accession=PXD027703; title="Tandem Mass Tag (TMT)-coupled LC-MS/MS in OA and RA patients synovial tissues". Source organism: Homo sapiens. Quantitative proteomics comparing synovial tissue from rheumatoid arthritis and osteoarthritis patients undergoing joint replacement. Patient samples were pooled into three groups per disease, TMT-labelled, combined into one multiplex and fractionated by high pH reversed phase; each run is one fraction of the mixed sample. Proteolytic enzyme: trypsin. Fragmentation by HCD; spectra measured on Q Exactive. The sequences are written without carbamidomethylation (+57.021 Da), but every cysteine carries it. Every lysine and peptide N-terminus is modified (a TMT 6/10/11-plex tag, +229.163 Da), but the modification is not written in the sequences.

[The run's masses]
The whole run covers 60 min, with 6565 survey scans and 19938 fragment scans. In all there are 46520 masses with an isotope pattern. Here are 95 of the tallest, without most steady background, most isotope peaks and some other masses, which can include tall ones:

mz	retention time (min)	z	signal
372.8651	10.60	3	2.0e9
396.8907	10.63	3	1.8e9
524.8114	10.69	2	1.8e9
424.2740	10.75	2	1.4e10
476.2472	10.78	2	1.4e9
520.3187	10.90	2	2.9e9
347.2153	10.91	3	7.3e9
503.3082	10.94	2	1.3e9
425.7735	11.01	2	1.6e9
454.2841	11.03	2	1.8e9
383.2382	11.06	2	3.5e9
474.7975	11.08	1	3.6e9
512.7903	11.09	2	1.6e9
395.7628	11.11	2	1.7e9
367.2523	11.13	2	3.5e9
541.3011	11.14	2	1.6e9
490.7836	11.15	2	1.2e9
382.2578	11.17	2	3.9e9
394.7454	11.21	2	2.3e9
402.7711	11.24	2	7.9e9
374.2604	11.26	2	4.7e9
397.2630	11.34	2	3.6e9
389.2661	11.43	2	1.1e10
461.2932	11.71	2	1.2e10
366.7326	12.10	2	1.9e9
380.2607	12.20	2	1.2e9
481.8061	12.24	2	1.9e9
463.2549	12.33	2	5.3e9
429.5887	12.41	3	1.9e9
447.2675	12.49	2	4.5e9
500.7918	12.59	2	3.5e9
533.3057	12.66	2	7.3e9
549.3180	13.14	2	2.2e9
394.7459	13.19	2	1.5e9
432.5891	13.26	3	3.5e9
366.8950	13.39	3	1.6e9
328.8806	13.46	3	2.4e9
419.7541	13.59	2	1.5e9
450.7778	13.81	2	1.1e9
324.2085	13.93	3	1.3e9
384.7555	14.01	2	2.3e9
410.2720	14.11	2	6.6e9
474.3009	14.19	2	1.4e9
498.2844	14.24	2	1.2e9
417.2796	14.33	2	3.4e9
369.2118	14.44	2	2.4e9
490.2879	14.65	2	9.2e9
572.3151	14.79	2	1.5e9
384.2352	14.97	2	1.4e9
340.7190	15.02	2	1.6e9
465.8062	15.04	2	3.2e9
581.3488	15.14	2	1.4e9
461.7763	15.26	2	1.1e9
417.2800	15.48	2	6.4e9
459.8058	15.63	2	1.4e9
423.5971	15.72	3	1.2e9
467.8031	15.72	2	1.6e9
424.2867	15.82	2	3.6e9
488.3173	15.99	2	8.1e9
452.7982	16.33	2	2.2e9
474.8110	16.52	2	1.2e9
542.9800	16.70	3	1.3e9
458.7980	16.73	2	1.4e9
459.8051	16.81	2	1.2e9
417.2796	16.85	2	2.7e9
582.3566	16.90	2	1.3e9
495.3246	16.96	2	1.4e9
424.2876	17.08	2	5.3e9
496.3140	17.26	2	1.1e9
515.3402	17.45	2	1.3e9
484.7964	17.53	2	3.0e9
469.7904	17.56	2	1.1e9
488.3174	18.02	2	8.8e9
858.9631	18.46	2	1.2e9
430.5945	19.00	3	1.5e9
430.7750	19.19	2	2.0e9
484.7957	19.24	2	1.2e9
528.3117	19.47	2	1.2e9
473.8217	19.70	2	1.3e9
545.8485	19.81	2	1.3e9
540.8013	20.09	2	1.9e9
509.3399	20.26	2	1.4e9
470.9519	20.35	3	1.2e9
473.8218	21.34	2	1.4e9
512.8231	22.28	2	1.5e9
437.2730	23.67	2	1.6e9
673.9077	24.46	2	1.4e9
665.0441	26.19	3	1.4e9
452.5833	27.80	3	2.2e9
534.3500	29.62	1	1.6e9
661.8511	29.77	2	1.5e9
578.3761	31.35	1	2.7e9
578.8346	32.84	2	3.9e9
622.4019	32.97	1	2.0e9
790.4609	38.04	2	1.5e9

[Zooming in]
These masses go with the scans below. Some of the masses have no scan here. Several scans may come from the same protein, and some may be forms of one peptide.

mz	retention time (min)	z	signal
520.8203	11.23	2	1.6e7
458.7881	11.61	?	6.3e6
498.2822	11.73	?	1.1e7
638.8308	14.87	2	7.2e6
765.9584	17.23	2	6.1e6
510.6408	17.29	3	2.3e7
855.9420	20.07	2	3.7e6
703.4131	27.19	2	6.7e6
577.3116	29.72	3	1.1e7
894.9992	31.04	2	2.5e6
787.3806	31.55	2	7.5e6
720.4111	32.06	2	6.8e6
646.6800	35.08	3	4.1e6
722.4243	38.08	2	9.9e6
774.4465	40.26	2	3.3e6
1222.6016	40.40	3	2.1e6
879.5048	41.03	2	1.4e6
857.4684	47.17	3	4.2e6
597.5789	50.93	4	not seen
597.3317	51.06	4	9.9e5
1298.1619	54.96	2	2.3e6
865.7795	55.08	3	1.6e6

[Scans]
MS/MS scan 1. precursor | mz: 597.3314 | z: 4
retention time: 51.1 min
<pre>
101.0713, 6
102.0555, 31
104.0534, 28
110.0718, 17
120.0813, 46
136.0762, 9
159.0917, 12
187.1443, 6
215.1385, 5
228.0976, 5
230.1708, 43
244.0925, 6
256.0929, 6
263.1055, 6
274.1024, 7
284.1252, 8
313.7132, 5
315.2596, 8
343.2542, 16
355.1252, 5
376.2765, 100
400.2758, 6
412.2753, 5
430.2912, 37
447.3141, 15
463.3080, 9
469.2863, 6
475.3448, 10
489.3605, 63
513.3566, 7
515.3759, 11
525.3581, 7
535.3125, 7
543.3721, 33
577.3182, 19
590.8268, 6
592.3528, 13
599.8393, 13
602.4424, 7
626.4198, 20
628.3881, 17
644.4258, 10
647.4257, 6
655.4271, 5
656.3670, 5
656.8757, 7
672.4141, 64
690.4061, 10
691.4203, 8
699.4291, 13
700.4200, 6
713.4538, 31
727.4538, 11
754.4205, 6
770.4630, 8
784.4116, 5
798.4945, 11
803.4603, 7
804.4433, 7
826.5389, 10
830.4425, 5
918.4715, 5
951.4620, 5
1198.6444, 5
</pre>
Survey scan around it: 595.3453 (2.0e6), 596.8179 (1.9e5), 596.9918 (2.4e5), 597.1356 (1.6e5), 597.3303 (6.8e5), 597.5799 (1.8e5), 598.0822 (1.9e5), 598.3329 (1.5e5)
Potential peptides:
* ISIEMNGTLEDQLSHLK, 0.99
Protein: Alpha-actinin-4 (ACTN4, O43707)
Peak assignments:
- 376.2765: y1
- 672.4141: b4
- 489.3605: y2
- 230.1708: tag ion
- 430.2912: b2
- 543.3721: b3
- 102.0555: imm(E)
- 713.4538: y4
- 104.0534: imm(M)
- 626.4198: y3
- 110.0718: imm(H)
- 343.2542: b1
- 599.8393: y8^2
- 515.3759: a3
- 826.5389: y5
- 315.2596: a1
- 525.3581: b3-H2O
- 803.4603: b5
- 535.3125: y7^2
- 244.0925: int. DQ
- 101.0713: imm(Q)
- 187.1443: int. TL-CO
- 590.8268: y8-H2O^2
- 469.2863: y6-NH3^2
- 412.2753: b2-H2O
- 313.7132: y3^2
- 656.3670: y9^2
- 215.1385: int. TL

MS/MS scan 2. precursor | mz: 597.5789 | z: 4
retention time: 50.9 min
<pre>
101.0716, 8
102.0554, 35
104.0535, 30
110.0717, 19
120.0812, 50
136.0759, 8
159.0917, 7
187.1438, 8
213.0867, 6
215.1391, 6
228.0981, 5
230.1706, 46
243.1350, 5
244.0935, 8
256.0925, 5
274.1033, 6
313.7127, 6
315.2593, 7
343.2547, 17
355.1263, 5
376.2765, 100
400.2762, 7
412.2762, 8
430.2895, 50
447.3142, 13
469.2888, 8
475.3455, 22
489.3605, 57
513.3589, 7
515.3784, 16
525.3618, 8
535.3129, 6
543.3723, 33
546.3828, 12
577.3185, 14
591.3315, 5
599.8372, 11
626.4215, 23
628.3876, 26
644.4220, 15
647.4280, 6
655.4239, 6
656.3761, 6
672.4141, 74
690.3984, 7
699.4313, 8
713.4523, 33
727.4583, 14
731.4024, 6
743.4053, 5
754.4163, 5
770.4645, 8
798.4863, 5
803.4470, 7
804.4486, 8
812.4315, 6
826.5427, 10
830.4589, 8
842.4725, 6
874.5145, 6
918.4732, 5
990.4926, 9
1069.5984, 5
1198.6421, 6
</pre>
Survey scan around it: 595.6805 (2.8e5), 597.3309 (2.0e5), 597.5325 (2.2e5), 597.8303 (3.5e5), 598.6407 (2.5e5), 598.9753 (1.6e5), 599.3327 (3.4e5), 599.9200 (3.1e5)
Compared with scan 1, the neutral mass is about 0.99 Da heavier. Recurring here: that scan's y2, y3, y3^2, y4, y5, y7^2, y8^2 and y9^2.
Potential peptides:
* ISIEMN[Deamidated]GTLEDQLSHLK, 0.95
Protein: Alpha-actinin-4 (ACTN4, O43707)
Peak assignments:
- 376.2765: y1
- 672.4141: b4
- 489.3605: y2
- 430.2895: b2
- 230.1706: tag ion
- 102.0554: imm(E)
- 543.3723: b3
- 713.4523: y4
- 104.0535: imm(M)
- 626.4215: y3
- 110.0717: imm(H)
- 343.2547: b1
- 515.3784: a3
- 644.4220: a4
- 599.8372: y8^2
- 826.5427: y5
- 469.2888: y6-NH3^2
- 187.1438: int. TL-CO
- 525.3618: b3-H2O
- 412.2762: b2-H2O
- 101.0716: imm(Q)
- 244.0935: int. DQ
- 315.2593: a1
- 803.4470: b5
- 274.1033: int. N[Deamidated]GT
- 535.3129: y7^2
- 215.1391: int. TL
- 313.7127: y3^2
- 656.3761: y9^2
- 918.4732: b6
- 256.0925: int. N[Deamidated]GT-H2O
- 243.1350: int. IE
- 591.3315: y8-NH3^2

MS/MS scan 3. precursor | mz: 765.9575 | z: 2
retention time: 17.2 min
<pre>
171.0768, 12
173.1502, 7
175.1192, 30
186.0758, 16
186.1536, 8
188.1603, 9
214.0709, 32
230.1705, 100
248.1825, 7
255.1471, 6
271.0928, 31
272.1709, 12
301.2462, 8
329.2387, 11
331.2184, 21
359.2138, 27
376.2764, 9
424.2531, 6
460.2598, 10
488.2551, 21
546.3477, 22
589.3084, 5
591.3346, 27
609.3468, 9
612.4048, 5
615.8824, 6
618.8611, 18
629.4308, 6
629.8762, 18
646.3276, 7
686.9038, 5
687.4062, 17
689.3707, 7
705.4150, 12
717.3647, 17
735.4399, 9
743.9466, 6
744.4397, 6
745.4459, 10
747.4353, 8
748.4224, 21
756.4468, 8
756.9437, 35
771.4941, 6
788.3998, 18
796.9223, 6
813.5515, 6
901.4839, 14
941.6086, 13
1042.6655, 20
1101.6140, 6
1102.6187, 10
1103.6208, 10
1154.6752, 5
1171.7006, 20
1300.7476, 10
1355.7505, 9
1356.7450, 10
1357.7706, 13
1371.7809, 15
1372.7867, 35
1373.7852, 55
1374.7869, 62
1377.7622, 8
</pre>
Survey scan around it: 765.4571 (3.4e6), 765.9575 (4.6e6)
Potential peptides:
* EETGAALKPR picked at isotope +1, 0.99
Protein: Collagen alpha-1(XVIII) chain (COL18A1, P39060)
Peak assignments:
- 230.1705: tag ion
- 756.9437: p-NH3^2
- 175.1192: y1
- 359.2138: b1
- 488.2551: b2
- 331.2184: a1
- 1042.6655: y8
- 1171.7006: y9
- 788.3998: b6
- 629.8762: b8^2
- 717.3647: b5
- 901.4839: b7
- 941.6086: y7
- 272.1709: y2
- 460.2598: a2
- 756.4468: p-H2O^2
- 646.3276: b4
- 689.3707: a5
- 629.4308: y3
- 255.1471: y2-NH3
- 813.5515: y5
- 1154.6752: y9-NH3
- 589.3084: b3
- 612.4048: y3-NH3

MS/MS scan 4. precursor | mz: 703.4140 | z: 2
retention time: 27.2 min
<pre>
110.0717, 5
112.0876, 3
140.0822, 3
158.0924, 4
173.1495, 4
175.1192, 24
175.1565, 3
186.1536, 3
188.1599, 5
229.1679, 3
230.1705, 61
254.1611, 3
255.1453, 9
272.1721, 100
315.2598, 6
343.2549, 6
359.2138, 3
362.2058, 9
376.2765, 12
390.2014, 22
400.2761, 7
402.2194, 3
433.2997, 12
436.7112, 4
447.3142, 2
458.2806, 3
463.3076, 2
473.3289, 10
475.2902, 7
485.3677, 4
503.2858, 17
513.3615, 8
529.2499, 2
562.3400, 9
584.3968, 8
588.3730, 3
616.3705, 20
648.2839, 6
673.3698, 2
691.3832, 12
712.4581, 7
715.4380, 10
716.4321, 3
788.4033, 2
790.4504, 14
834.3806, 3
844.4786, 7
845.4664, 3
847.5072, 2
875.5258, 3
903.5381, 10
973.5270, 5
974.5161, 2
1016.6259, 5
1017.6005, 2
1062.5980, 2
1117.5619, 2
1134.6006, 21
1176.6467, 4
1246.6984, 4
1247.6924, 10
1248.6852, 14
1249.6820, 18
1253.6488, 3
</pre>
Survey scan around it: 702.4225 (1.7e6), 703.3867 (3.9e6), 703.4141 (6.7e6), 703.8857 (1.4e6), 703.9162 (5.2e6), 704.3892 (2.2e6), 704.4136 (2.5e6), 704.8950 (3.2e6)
Potential peptides:
* CIIVEEGK, 0.99
Protein: Destrin (DSTN, P60981)
Peak assignments:
- 230.1705: tag ion
- 390.2014: b1
- 616.3705: b3
- 503.2858: b2
- 790.4504: y5
- 691.3832: y4
- 376.2765: y1
- 433.2997: y2
- 715.4380: b4
- 903.5381: y6
- 362.2058: a1
- 562.3400: y3
- 844.4786: b5
- 475.2902: a2
- 973.5270: b6
- 1016.6259: y7
- 588.3730: a3
- 673.3698: y4-H2O

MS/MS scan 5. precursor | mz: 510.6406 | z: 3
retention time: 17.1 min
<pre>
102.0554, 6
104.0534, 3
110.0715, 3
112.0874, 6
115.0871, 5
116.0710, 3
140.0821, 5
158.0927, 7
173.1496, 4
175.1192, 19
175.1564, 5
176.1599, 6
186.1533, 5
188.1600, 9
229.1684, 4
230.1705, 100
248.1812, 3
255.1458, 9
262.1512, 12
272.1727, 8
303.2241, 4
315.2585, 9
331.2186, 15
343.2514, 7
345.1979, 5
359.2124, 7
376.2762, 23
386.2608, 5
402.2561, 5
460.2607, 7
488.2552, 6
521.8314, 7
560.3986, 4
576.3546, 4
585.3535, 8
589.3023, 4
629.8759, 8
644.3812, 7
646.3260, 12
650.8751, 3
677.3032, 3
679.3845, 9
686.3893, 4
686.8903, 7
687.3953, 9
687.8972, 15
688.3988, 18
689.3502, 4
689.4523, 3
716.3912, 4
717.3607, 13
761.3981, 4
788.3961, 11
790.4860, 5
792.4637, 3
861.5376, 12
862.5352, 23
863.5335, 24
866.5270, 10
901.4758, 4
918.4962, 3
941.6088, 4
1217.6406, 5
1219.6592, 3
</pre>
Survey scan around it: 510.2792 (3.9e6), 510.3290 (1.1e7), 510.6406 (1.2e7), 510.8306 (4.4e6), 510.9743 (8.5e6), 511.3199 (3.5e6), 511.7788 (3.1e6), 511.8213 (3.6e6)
Potential peptides:
* EETGAALKPR, 0.99
Protein: Collagen alpha-1(XVIII) chain (COL18A1, P39060)
Peak assignments:
- 230.1705: tag ion
- 175.1192: y1
- 331.2186: a1
- 717.3607: b5
- 646.3260: b4
- 788.3961: b6
- 255.1458: y2-NH3
- 272.1727: y2
- 629.8759: b8^2
- 460.2607: a2
- 359.2124: b1
- 158.0927: y1-NH3
- 521.8314: y8^2
- 102.0554: imm(E)
- 112.0874: imm(R-NH3)
- 488.2552: b2
- 901.4758: b7
- 589.3023: b3
- 941.6088: y7

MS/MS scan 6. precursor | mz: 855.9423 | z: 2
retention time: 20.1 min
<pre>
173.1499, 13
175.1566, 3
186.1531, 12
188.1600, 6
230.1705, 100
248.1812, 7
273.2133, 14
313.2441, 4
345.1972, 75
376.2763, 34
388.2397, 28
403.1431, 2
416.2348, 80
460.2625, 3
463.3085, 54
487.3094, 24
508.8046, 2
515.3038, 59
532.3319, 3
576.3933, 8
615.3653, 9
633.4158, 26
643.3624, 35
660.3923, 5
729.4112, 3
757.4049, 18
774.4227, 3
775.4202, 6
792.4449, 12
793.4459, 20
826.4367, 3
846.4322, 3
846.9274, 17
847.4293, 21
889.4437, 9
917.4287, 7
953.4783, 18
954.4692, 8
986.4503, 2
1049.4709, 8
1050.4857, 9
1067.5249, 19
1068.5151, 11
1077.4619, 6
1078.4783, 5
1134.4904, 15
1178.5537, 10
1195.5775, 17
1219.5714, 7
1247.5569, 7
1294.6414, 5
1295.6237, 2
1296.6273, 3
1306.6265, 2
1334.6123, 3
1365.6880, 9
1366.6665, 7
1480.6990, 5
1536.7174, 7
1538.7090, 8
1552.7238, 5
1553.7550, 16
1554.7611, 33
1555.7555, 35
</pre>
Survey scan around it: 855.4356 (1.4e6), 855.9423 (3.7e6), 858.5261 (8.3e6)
Potential peptides:
* DAVQNCCGISK picked at isotope +1, 0.99
Protein: Cartilage intermediate layer protein 1 (CILP, O75339)
Peak assignments:
- 230.1705: tag ion
- 416.2348: b2
- 345.1972: b1
- 515.3038: b3
- 463.3085: y2
- 643.3624: b4
- 376.2763: y1
- 388.2397: a2
- 633.4158: y4
- 487.3094: a3
- 847.4293: p-NH3^2+i
- 793.4459: y5
- 1067.5249: y7
- 953.4783: y6
- 757.4049: b5
- 1195.5775: y8
- 846.9274: p-NH3^2
- 1134.4904: b8
- 1178.5537: y8-NH3
- 615.3653: a4
- 1050.4857: y7-NH3
- 1365.6880: y10
- 889.4437: a6
- 1049.4709: a7
- 576.3933: y3
- 917.4287: b6
- 1077.4619: b7
- 1294.6414: y9
- 729.4112: a5
- 1334.6123: b10
- 846.4322: p-H2O^2
- 403.1431: int. QNC

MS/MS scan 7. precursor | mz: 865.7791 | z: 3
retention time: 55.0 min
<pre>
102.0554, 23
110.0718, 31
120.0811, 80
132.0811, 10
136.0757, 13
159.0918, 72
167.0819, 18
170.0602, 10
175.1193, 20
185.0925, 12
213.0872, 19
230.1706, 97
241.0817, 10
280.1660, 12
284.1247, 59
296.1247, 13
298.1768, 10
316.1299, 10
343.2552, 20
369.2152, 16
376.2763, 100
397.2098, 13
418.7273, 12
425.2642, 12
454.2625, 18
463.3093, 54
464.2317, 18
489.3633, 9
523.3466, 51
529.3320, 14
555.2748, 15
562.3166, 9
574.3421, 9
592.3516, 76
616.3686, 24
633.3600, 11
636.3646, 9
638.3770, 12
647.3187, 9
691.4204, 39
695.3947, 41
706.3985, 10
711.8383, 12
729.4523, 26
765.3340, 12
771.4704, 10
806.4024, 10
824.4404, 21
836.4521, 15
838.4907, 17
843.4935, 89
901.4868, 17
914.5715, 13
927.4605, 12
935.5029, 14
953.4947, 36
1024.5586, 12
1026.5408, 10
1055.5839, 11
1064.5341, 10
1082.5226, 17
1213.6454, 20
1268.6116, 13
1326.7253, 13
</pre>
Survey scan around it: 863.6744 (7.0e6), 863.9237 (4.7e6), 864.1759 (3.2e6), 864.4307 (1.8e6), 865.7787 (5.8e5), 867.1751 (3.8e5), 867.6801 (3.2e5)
Potential peptides:
* LWSLNPDTGLWEEEGDFK picked at isotope +1, 0.99
Protein: Cartilage intermediate layer protein 1 (CILP, O75339)
Peak assignments:
- 376.2763: y1
- 230.1706: tag ion
- 843.4935: b5
- 120.0811: imm(F)
- 159.0918: imm(W)
- 523.3466: y2
- 695.3947: y4
- 729.4523: b4
- 616.3686: b3
- 102.0554: imm(E)
- 824.4404: y5
- 343.2552: b1
- 1213.6454: b9
- 213.0872: int. PD
- 1082.5226: y7
- 529.3320: b2
- 1326.7253: b10
- 1268.6116: y8
- 185.0925: int. PD-CO
- 638.3770: y3
- 1055.5839: b7
- 316.1299: int. WE

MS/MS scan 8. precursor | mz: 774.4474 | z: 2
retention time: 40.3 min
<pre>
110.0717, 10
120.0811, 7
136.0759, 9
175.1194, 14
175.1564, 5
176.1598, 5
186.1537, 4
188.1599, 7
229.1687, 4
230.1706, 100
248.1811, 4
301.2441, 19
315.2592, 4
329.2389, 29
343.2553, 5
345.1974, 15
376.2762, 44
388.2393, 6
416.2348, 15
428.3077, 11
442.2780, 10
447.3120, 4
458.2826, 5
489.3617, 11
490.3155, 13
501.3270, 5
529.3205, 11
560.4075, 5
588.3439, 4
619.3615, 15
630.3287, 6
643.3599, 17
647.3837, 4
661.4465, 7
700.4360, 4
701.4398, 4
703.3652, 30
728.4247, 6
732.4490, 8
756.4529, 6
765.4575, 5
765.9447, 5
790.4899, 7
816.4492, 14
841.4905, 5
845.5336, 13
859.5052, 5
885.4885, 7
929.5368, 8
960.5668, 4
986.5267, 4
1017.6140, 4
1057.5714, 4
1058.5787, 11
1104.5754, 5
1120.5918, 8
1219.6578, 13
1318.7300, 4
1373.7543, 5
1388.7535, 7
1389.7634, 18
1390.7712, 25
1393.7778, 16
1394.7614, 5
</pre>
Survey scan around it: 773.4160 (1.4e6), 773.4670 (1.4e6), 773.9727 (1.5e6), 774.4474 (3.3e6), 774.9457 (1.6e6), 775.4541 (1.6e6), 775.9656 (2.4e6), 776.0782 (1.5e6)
Potential peptides:
* VVCDLIENK, 0.99
Protein: Unconventional myosin-If (MYO1F, O00160)
Peak assignments:
- 230.1706: tag ion
- 376.2762: y1
- 703.3652: b4
- 329.2389: b1
- 301.2441: a1
- 619.3615: y3
- 816.4492: b5
- 845.5336: y5
- 490.3155: y2
- 1219.6578: y8
- 428.3077: b2
- 1058.5787: b7
- 929.5368: b6
- 732.4490: y4
- 1120.5918: y7
- 960.5668: y6
- 588.3439: b3

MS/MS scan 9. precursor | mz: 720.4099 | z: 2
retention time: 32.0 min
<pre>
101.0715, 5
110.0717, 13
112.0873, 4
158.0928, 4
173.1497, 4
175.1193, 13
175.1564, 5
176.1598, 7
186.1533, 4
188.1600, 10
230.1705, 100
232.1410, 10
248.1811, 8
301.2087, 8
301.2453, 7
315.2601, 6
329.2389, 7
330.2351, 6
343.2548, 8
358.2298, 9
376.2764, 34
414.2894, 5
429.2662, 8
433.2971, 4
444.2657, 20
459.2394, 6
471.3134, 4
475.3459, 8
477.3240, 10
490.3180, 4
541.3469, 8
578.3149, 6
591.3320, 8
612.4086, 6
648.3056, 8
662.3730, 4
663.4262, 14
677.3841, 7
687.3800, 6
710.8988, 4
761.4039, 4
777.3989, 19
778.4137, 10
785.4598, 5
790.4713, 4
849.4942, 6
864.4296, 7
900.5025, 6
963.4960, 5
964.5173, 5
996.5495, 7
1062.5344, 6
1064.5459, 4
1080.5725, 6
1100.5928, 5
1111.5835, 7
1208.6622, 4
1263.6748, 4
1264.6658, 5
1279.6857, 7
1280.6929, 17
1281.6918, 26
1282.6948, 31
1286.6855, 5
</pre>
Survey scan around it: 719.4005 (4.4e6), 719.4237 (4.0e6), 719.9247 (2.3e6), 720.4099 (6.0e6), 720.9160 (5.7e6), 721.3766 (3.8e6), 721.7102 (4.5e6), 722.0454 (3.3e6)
Potential peptides:
* VDFADSVTK, 0.99
Protein: Unconventional myosin-If (MYO1F, O00160)
Peak assignments:
- 230.1705: tag ion
- 376.2764: y1
- 444.2657: b2
- 777.3989: b5
- 663.4262: y4
- 477.3240: y2
- 591.3320: b3
- 996.5495: y7
- 301.2453: a1
- 329.2389: b1
- 864.4296: b6
- 1111.5835: y8
- 849.4942: y6
- 963.4960: b7
- 662.3730: b4
- 1064.5459: b8

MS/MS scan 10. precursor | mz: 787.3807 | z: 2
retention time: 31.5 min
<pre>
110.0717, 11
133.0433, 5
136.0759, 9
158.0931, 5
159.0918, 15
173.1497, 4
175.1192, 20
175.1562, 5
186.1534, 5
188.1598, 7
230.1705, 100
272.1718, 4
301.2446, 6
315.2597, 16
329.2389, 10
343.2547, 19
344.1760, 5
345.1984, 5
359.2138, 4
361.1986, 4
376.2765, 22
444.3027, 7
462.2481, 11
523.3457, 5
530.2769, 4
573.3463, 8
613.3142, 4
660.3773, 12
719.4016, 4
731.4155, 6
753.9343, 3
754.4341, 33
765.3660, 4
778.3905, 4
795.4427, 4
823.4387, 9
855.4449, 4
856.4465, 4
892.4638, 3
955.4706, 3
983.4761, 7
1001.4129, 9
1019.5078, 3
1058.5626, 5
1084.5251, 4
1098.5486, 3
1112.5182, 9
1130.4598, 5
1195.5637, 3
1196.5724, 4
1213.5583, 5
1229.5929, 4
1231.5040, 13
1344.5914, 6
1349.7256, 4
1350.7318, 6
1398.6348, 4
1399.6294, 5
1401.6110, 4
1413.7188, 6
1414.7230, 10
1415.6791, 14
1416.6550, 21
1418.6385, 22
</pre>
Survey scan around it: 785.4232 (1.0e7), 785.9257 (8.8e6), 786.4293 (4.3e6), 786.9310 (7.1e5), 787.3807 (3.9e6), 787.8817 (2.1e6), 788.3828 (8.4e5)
Potential peptides:
* LTESYCETWR, 0.99
Protein: Collagen alpha-1(XVIII) chain (COL18A1, P39060)
Peak assignments:
- 230.1705: tag ion
- 175.1192: y1
- 343.2547: b1
- 315.2597: a1
- 159.0918: imm(W)
- 1231.5040: y9
- 660.3773: b4
- 462.2481: y3
- 823.4387: b5
- 136.0759: imm(Y)
- 1001.4129: y7
- 1112.5182: b7
- 573.3463: b3
- 444.3027: b2
- 983.4761: b6
- 1213.5583: b8
- 344.1760: y2-NH3
- 1130.4598: y8
- 158.0931: y1-NH3
- 133.0433: imm(C(cam))
- 1399.6294: b9
- 361.1986: y2
- 1084.5251: a7
- 1196.5724: b8-H2O+i
- 795.4427: a5
- 1195.5637: b8-H2O
- 955.4706: a6

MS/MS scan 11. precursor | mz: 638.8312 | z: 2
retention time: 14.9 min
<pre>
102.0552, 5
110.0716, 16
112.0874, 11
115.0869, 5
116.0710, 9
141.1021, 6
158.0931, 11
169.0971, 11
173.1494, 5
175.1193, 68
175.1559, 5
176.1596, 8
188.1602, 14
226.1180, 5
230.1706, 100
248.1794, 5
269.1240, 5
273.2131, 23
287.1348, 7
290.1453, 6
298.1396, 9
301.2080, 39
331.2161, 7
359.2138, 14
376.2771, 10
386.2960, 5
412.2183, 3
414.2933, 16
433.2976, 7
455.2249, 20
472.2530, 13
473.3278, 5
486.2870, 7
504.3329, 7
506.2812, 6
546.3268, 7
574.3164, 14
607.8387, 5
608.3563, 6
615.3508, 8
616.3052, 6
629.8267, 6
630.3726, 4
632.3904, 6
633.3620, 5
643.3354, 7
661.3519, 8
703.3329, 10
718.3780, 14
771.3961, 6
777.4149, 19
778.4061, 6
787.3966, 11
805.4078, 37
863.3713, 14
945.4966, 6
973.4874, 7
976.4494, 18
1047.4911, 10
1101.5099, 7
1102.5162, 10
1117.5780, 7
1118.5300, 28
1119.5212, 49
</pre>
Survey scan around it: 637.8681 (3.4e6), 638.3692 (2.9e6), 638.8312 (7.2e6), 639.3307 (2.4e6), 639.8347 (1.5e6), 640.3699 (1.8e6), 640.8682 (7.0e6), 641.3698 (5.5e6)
Potential peptides:
* ALCSGSPAER, 0.99
Protein: Thymidine phosphorylase (TYMP, P19971)
Peak assignments:
- 230.1706: tag ion
- 175.1193: y1
- 301.2080: b1
- 805.4078: b6
- 273.2131: a1
- 455.2249: y4-NH3
- 777.4149: a6
- 976.4494: y9
- 414.2933: b2
- 718.3780: b5
- 863.3713: y8
- 574.3164: b3
- 472.2530: y4
- 158.0931: y1-NH3
- 787.3966: b6-H2O
- 169.0971: int. PA
- 112.0874: imm(R-NH3)
- 703.3329: y7
- 298.1396: int. PAE
- 661.3519: b4
- 643.3354: b4-H2O
- 546.3268: a3
- 973.4874: b8
- 287.1348: y2-NH3
- 945.4966: a8
- 616.3052: y6
- 141.1021: int. PA-CO
- 629.8267: p-H2O^2
- 633.3620: a4
- 386.2960: a2
- 102.0552: imm(E)

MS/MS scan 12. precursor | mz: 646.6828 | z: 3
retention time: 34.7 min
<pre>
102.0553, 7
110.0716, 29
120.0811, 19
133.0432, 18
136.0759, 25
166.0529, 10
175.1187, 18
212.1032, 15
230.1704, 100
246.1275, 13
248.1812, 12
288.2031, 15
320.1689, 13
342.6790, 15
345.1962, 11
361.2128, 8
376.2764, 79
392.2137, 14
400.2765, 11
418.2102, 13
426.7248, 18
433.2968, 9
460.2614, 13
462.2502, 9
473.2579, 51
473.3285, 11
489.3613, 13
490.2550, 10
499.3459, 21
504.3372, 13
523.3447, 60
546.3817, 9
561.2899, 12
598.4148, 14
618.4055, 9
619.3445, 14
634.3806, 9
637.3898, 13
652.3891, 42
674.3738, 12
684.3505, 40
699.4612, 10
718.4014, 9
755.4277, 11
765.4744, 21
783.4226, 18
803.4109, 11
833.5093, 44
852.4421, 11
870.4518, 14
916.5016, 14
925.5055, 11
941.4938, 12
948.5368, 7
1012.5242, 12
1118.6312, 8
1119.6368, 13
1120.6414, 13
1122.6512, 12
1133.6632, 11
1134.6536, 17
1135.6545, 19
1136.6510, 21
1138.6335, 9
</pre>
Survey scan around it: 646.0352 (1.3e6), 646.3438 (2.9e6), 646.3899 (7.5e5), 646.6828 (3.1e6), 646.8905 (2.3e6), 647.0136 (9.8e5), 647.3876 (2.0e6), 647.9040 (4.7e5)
Potential peptides:
* DQPNVSAACLEFK picked at isotope +1, 0.99
Protein: Cartilage intermediate layer protein 1 (CILP, O75339)
Peak assignments:
- 230.1704: tag ion
- 376.2764: y1
- 523.3447: y2
- 473.2579: b2
- 652.3891: y3
- 684.3505: b4
- 765.4744: y4
- 120.0811: imm(F)
- 783.4226: b5
- 133.0432: imm(C(cam))
- 870.4518: b6
- 1012.5242: b8
- 941.4938: b7
- 852.4421: b6-H2O
- 345.1962: b1
- 925.5055: y5
- 755.4277: a5
- 490.2550: y6-NH3^2
- 634.3806: y3-H2O
- 102.0553: imm(E)

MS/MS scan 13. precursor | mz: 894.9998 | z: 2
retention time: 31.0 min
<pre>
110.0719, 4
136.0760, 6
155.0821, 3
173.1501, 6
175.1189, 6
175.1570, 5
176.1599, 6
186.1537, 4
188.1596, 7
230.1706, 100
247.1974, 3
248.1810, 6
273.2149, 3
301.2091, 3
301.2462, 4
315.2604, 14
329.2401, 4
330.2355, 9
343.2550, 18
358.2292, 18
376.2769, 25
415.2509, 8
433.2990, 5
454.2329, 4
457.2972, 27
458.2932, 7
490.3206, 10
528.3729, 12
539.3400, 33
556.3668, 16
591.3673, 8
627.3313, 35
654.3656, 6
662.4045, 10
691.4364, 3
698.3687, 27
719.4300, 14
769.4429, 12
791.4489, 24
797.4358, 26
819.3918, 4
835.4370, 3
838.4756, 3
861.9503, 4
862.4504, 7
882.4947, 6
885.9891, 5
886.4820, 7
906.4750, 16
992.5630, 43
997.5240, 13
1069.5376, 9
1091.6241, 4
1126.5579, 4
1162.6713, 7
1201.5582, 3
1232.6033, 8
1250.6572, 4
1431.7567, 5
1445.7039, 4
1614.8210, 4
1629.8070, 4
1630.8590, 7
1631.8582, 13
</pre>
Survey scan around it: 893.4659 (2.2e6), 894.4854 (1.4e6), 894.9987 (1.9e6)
Potential peptides:
* QGPDAVPGALDYK, 0.99
Protein: Alpha-actinin-4 (ACTN4, O43707)
Peak assignments:
- 230.1706: tag ion
- 992.5630: y7
- 627.3313: b4
- 539.3400: y2
- 698.3687: b5
- 797.4358: b6
- 376.2769: y1
- 358.2292: b1
- 769.4429: a6
- 330.2355: a1
- 415.2509: b2
- 1162.6713: y9
- 886.4820: p-NH3^2
- 654.3656: y3
- 136.0760: imm(Y)
- 1431.7567: y12
- 885.9891: p-H2O^2
- 454.2329: int. PGALD
- 1250.6572: b11
- 1091.6241: y8

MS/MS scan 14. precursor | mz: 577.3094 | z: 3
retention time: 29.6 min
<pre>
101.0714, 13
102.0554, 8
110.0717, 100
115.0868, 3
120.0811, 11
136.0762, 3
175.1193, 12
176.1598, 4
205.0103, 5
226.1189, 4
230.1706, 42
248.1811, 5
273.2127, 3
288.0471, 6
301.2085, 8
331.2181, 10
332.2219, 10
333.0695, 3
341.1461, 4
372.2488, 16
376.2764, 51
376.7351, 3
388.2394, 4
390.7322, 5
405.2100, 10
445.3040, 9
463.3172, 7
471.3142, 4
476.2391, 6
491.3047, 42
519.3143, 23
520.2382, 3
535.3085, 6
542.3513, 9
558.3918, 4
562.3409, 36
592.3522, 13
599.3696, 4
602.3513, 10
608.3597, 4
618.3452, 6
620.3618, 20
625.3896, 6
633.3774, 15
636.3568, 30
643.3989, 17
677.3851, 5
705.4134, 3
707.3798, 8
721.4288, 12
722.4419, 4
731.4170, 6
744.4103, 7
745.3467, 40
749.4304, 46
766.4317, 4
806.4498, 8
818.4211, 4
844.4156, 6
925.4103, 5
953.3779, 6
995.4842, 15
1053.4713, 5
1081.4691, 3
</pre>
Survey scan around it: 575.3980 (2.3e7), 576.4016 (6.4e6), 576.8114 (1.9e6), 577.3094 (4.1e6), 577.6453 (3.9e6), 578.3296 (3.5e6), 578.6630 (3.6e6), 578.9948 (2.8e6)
Potential peptides:
* GTFTLHVPQDTER, 0.98
Protein: Cartilage intermediate layer protein 1 (CILP, O75339)
Peak assignments:
- 110.0717: imm(H)
- 230.1706: tag ion
- 745.3467: y6
- 636.3568: b4
- 101.0714: imm(Q)
- 175.1193: y1
- 120.0811: imm(F)
- 405.2100: y3
- 102.0554: imm(E)
- 618.3452: b4-H2O
- 844.4156: y7
- 535.3085: b3
- 341.1461: int. PQD
- 608.3597: a4
- 388.2394: b2
- 520.2382: y4

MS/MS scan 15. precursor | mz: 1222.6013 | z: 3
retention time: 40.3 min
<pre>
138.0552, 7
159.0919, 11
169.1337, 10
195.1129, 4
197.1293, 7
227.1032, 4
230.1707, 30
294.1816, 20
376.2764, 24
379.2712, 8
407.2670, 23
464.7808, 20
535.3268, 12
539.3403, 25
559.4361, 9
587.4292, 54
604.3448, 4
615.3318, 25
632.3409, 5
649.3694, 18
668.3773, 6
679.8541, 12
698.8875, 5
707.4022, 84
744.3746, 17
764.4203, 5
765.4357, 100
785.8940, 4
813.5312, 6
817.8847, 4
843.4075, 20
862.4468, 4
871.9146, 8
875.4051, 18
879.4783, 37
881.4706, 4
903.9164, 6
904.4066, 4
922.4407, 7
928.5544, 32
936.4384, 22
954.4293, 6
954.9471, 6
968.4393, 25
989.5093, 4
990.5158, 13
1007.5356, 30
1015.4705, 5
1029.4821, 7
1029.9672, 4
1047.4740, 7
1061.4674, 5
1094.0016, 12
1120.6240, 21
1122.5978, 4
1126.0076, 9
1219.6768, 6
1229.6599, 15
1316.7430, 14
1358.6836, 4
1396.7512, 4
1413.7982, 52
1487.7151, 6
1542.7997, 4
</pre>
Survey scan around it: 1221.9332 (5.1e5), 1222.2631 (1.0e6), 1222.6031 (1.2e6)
Potential peptides: unassigned

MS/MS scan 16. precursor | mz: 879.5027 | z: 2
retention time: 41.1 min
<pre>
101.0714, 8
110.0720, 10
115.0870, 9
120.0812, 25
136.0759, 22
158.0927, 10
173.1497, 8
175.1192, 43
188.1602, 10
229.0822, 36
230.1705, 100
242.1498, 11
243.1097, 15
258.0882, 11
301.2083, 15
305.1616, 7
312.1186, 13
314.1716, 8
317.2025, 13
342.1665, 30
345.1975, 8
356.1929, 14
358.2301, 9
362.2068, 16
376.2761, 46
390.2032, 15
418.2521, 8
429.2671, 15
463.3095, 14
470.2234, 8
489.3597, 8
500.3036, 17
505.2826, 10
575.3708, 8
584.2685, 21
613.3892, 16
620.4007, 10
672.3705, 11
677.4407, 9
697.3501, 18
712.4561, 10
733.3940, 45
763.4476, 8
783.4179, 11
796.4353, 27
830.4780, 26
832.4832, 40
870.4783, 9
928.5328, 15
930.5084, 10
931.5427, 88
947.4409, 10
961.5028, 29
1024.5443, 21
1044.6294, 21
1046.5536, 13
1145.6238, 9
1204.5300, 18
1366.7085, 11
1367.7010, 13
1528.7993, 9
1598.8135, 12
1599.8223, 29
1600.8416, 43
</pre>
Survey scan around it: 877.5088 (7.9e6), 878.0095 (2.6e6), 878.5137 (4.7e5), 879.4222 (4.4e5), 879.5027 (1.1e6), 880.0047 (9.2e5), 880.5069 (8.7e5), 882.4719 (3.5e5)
Potential peptides:
* AQALVTDLGTAELAR, 0.99
Protein: RAS protein activator like-3 (RASAL3, Q86YV0)
Peak assignments:
- 230.1705: tag ion
- 175.1192: y1
- 830.4780: y8
- 500.3036: b3
- 613.3892: b4
- 928.5328: b7
- 429.2671: b2
- 301.2083: b1
- 1046.5536: y10
- 712.4561: b5
- 158.0927: y1-NH3
- 1145.6238: y11
- 101.0714: imm(Q)

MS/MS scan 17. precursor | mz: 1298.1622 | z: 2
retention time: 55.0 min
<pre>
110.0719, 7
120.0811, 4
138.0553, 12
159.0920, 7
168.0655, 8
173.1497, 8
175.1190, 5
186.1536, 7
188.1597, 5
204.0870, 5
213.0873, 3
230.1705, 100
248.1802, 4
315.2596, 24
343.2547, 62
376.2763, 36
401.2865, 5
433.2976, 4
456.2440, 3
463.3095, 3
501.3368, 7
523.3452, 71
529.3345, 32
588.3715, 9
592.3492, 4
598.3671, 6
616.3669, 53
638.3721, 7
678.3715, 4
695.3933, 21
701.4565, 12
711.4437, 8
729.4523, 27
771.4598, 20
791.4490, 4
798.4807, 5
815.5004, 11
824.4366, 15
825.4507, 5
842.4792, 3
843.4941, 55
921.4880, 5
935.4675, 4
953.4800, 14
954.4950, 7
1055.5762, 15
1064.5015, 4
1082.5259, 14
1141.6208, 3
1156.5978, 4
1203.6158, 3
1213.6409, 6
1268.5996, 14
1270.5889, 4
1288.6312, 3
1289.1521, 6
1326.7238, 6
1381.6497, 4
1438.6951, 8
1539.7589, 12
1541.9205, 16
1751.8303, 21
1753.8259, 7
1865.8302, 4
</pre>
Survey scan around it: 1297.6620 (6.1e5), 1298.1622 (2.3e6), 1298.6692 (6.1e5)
Potential peptides:
* LWSLNPDTGLWEEEGDFK picked at isotope +1, 0.99
Protein: Cartilage intermediate layer protein 1 (CILP, O75339)
Peak assignments:
- 230.1705: tag ion
- 523.3452: y2
- 343.2547: b1
- 843.4941: b5
- 616.3669: b3
- 376.2763: y1
- 529.3345: b2
- 729.4523: b4
- 315.2596: a1
- 1751.8303: y13
- 695.3933: y4
- 1055.5762: b7
- 824.4366: y5
- 1082.5259: y7
- 953.4800: y6
- 1268.5996: y8
- 701.4565: a4
- 1539.7589: y11
- 815.5004: a5
- 588.3715: a3
- 1438.6951: y10
- 711.4437: b4-H2O
- 501.3368: a2
- 638.3721: y3
- 159.0920: imm(W)
- 1213.6409: b9
- 1289.1521: p-NH3^2
- 1326.7238: b10
- 935.4675: y6-H2O
- 120.0811: imm(F)
- 678.3715: y4-NH3
- 213.0873: int. PD

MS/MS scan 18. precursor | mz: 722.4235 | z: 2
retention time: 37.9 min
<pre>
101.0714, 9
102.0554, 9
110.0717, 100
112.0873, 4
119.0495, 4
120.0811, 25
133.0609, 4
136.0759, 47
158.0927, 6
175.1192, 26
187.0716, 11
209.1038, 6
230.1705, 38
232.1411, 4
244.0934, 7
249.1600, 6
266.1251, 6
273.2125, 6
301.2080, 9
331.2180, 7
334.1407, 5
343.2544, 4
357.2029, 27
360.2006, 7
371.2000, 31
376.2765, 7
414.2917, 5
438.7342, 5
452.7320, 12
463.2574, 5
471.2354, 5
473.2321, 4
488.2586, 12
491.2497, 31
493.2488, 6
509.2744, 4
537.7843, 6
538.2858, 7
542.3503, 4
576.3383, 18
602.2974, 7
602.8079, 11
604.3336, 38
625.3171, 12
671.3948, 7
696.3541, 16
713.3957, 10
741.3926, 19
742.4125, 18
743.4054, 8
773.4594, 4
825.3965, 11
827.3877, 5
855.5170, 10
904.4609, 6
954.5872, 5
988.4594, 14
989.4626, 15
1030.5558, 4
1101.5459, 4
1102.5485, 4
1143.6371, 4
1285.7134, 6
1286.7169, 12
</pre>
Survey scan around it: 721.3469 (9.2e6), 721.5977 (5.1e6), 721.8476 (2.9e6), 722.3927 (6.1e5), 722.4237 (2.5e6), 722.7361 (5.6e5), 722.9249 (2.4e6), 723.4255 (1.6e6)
Potential peptides:
* ALQEALVLSDR, 0.90
Protein: Thymidine phosphorylase (TYMP, P19971)
Peak assignments:
- 230.1705: tag ion
- 175.1192: y1
- 855.5170: b6
- 102.0554: imm(E)
- 301.2080: b1
- 101.0714: imm(Q)
- 671.3948: b4
- 158.0927: y1-NH3
- 273.2125: a1
- 954.5872: b7
- 414.2917: b2
- 1143.6371: y10
- 542.3503: b3
- 773.4594: y7
- 112.0873: imm(R-NH3)
- 473.2321: y4-NH3
- 1030.5558: y9

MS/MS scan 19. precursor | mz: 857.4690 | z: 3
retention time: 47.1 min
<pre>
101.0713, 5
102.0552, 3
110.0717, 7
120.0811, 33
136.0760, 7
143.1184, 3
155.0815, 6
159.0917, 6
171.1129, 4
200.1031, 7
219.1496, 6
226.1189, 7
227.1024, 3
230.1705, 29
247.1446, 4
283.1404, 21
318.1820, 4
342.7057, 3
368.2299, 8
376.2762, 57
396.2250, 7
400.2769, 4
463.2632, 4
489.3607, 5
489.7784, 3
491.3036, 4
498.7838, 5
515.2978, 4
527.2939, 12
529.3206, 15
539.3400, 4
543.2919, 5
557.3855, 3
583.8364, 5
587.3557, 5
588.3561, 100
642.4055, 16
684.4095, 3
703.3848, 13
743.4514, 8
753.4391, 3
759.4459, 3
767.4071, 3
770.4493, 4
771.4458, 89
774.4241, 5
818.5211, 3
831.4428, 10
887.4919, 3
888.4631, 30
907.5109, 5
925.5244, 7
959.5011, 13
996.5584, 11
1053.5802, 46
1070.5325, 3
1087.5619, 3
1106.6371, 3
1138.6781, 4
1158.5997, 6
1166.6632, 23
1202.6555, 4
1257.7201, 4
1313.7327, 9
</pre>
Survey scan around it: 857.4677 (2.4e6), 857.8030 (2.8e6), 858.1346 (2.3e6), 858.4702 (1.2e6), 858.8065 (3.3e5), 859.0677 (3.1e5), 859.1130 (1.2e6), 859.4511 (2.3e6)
Potential peptides:
* GLELEPGAGLFVAQAGGADPDK, 0.99
Protein: Collagen alpha-1(XVIII) chain (COL18A1, P39060)
Peak assignments:
- 588.3561: y3
- 771.4458: b5
- 376.2762: y1
- 1053.5802: b9
- 120.0811: imm(F)
- 888.4631: y7
- 230.1705: tag ion
- 1166.6632: b10
- 283.1404: int. PGAG
- 642.4055: b4
- 529.3206: b3
- 703.3848: y4
- 959.5011: y8
- 996.5584: b8
- 831.4428: y6
- 1313.7327: b11
- 743.4514: a5
- 200.1031: int. AQ
- 396.2250: int. PGAGL
- 226.1189: int. PGA
- 925.5244: b7
- 155.0815: int. PG
- 1158.5997: y10
- 219.1496: int. FV-CO
- 543.2919: int. PGAGLF
- 907.5109: b7-H2O
- 774.4241: y5
- 101.0713: imm(Q)
- 247.1446: int. FV
- 318.1820: int. GLF
- 491.3036: y2
- 171.1129: int. GL
- 400.2769: b2
- 1087.5619: y9
- 753.4391: b5-H2O
- 102.0552: imm(E)
- 1070.5325: y9-NH3
- 143.1184: int. GL-CO
- 227.1024: int. EP

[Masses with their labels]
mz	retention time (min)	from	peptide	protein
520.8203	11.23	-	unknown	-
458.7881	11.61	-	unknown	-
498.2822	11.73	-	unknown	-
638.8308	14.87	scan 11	ALCSGSPAER	TYMP
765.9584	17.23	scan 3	EETGAALKPR picked at isotope +1	COL18A1
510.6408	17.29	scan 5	EETGAALKPR	COL18A1
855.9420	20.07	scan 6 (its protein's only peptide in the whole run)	DAVQNCCGISK picked at isotope +1	CILP (rests on one peptide)
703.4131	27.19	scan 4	CIIVEEGK	DSTN
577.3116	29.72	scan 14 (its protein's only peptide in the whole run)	GTFTLHVPQDTER	CILP (rests on one peptide)
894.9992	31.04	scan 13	QGPDAVPGALDYK	ACTN4
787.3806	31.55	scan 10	LTESYCETWR	COL18A1
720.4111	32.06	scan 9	VDFADSVTK	MYO1F
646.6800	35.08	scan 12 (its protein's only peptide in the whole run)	DQPNVSAACLEFK picked at isotope +1	CILP (rests on one peptide)
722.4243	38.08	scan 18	ALQEALVLSDR	TYMP
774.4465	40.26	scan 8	VVCDLIENK	MYO1F
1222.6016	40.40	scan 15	unknown	-
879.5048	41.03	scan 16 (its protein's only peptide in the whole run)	AQALVTDLGTAELAR	RASAL3 (rests on one peptide)
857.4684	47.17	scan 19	GLELEPGAGLFVAQAGGADPDK	COL18A1
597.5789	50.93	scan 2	ISIEMN[Deamidated]GTLEDQLSHLK	ACTN4
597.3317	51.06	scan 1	ISIEMNGTLEDQLSHLK	ACTN4
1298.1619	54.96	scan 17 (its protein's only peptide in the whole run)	LWSLNPDTGLWEEEGDFK picked at isotope +1	CILP (rests on one peptide)
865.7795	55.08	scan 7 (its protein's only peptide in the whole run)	LWSLNPDTGLWEEEGDFK picked at isotope +1	CILP (rests on one peptide)

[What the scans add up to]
- Scans 1, 2 and 13: 2 peptides of Alpha-actinin-4 (ACTN4, O43707). These scans cover residues 675-691 and 887-899 of its 911 residues.
- Scans 3, 5, 10 and 19: 3 peptides of Collagen alpha-1(XVIII) chain (COL18A1, P39060). These scans cover residues 609-630, 679-688 and 1701-1710 of its 1754 residues.
- Scans 6, 7, 12, 14 and 17: 4 peptides of Cartilage intermediate layer protein 1 (CILP, O75339). These scans cover residues 449-459, 524-536, 698-715 and 997-1009 of its 1184 residues.
- Scans 8 and 9: 2 peptides of Unconventional myosin-If (MYO1F, O00160). These scans cover residues 443-451 and 762-770 of its 1098 residues.
- Scans 11 and 18: 2 peptides of Thymidine phosphorylase (TYMP, P19971). These scans cover residues 359-368 and 454-464 of its 482 residues.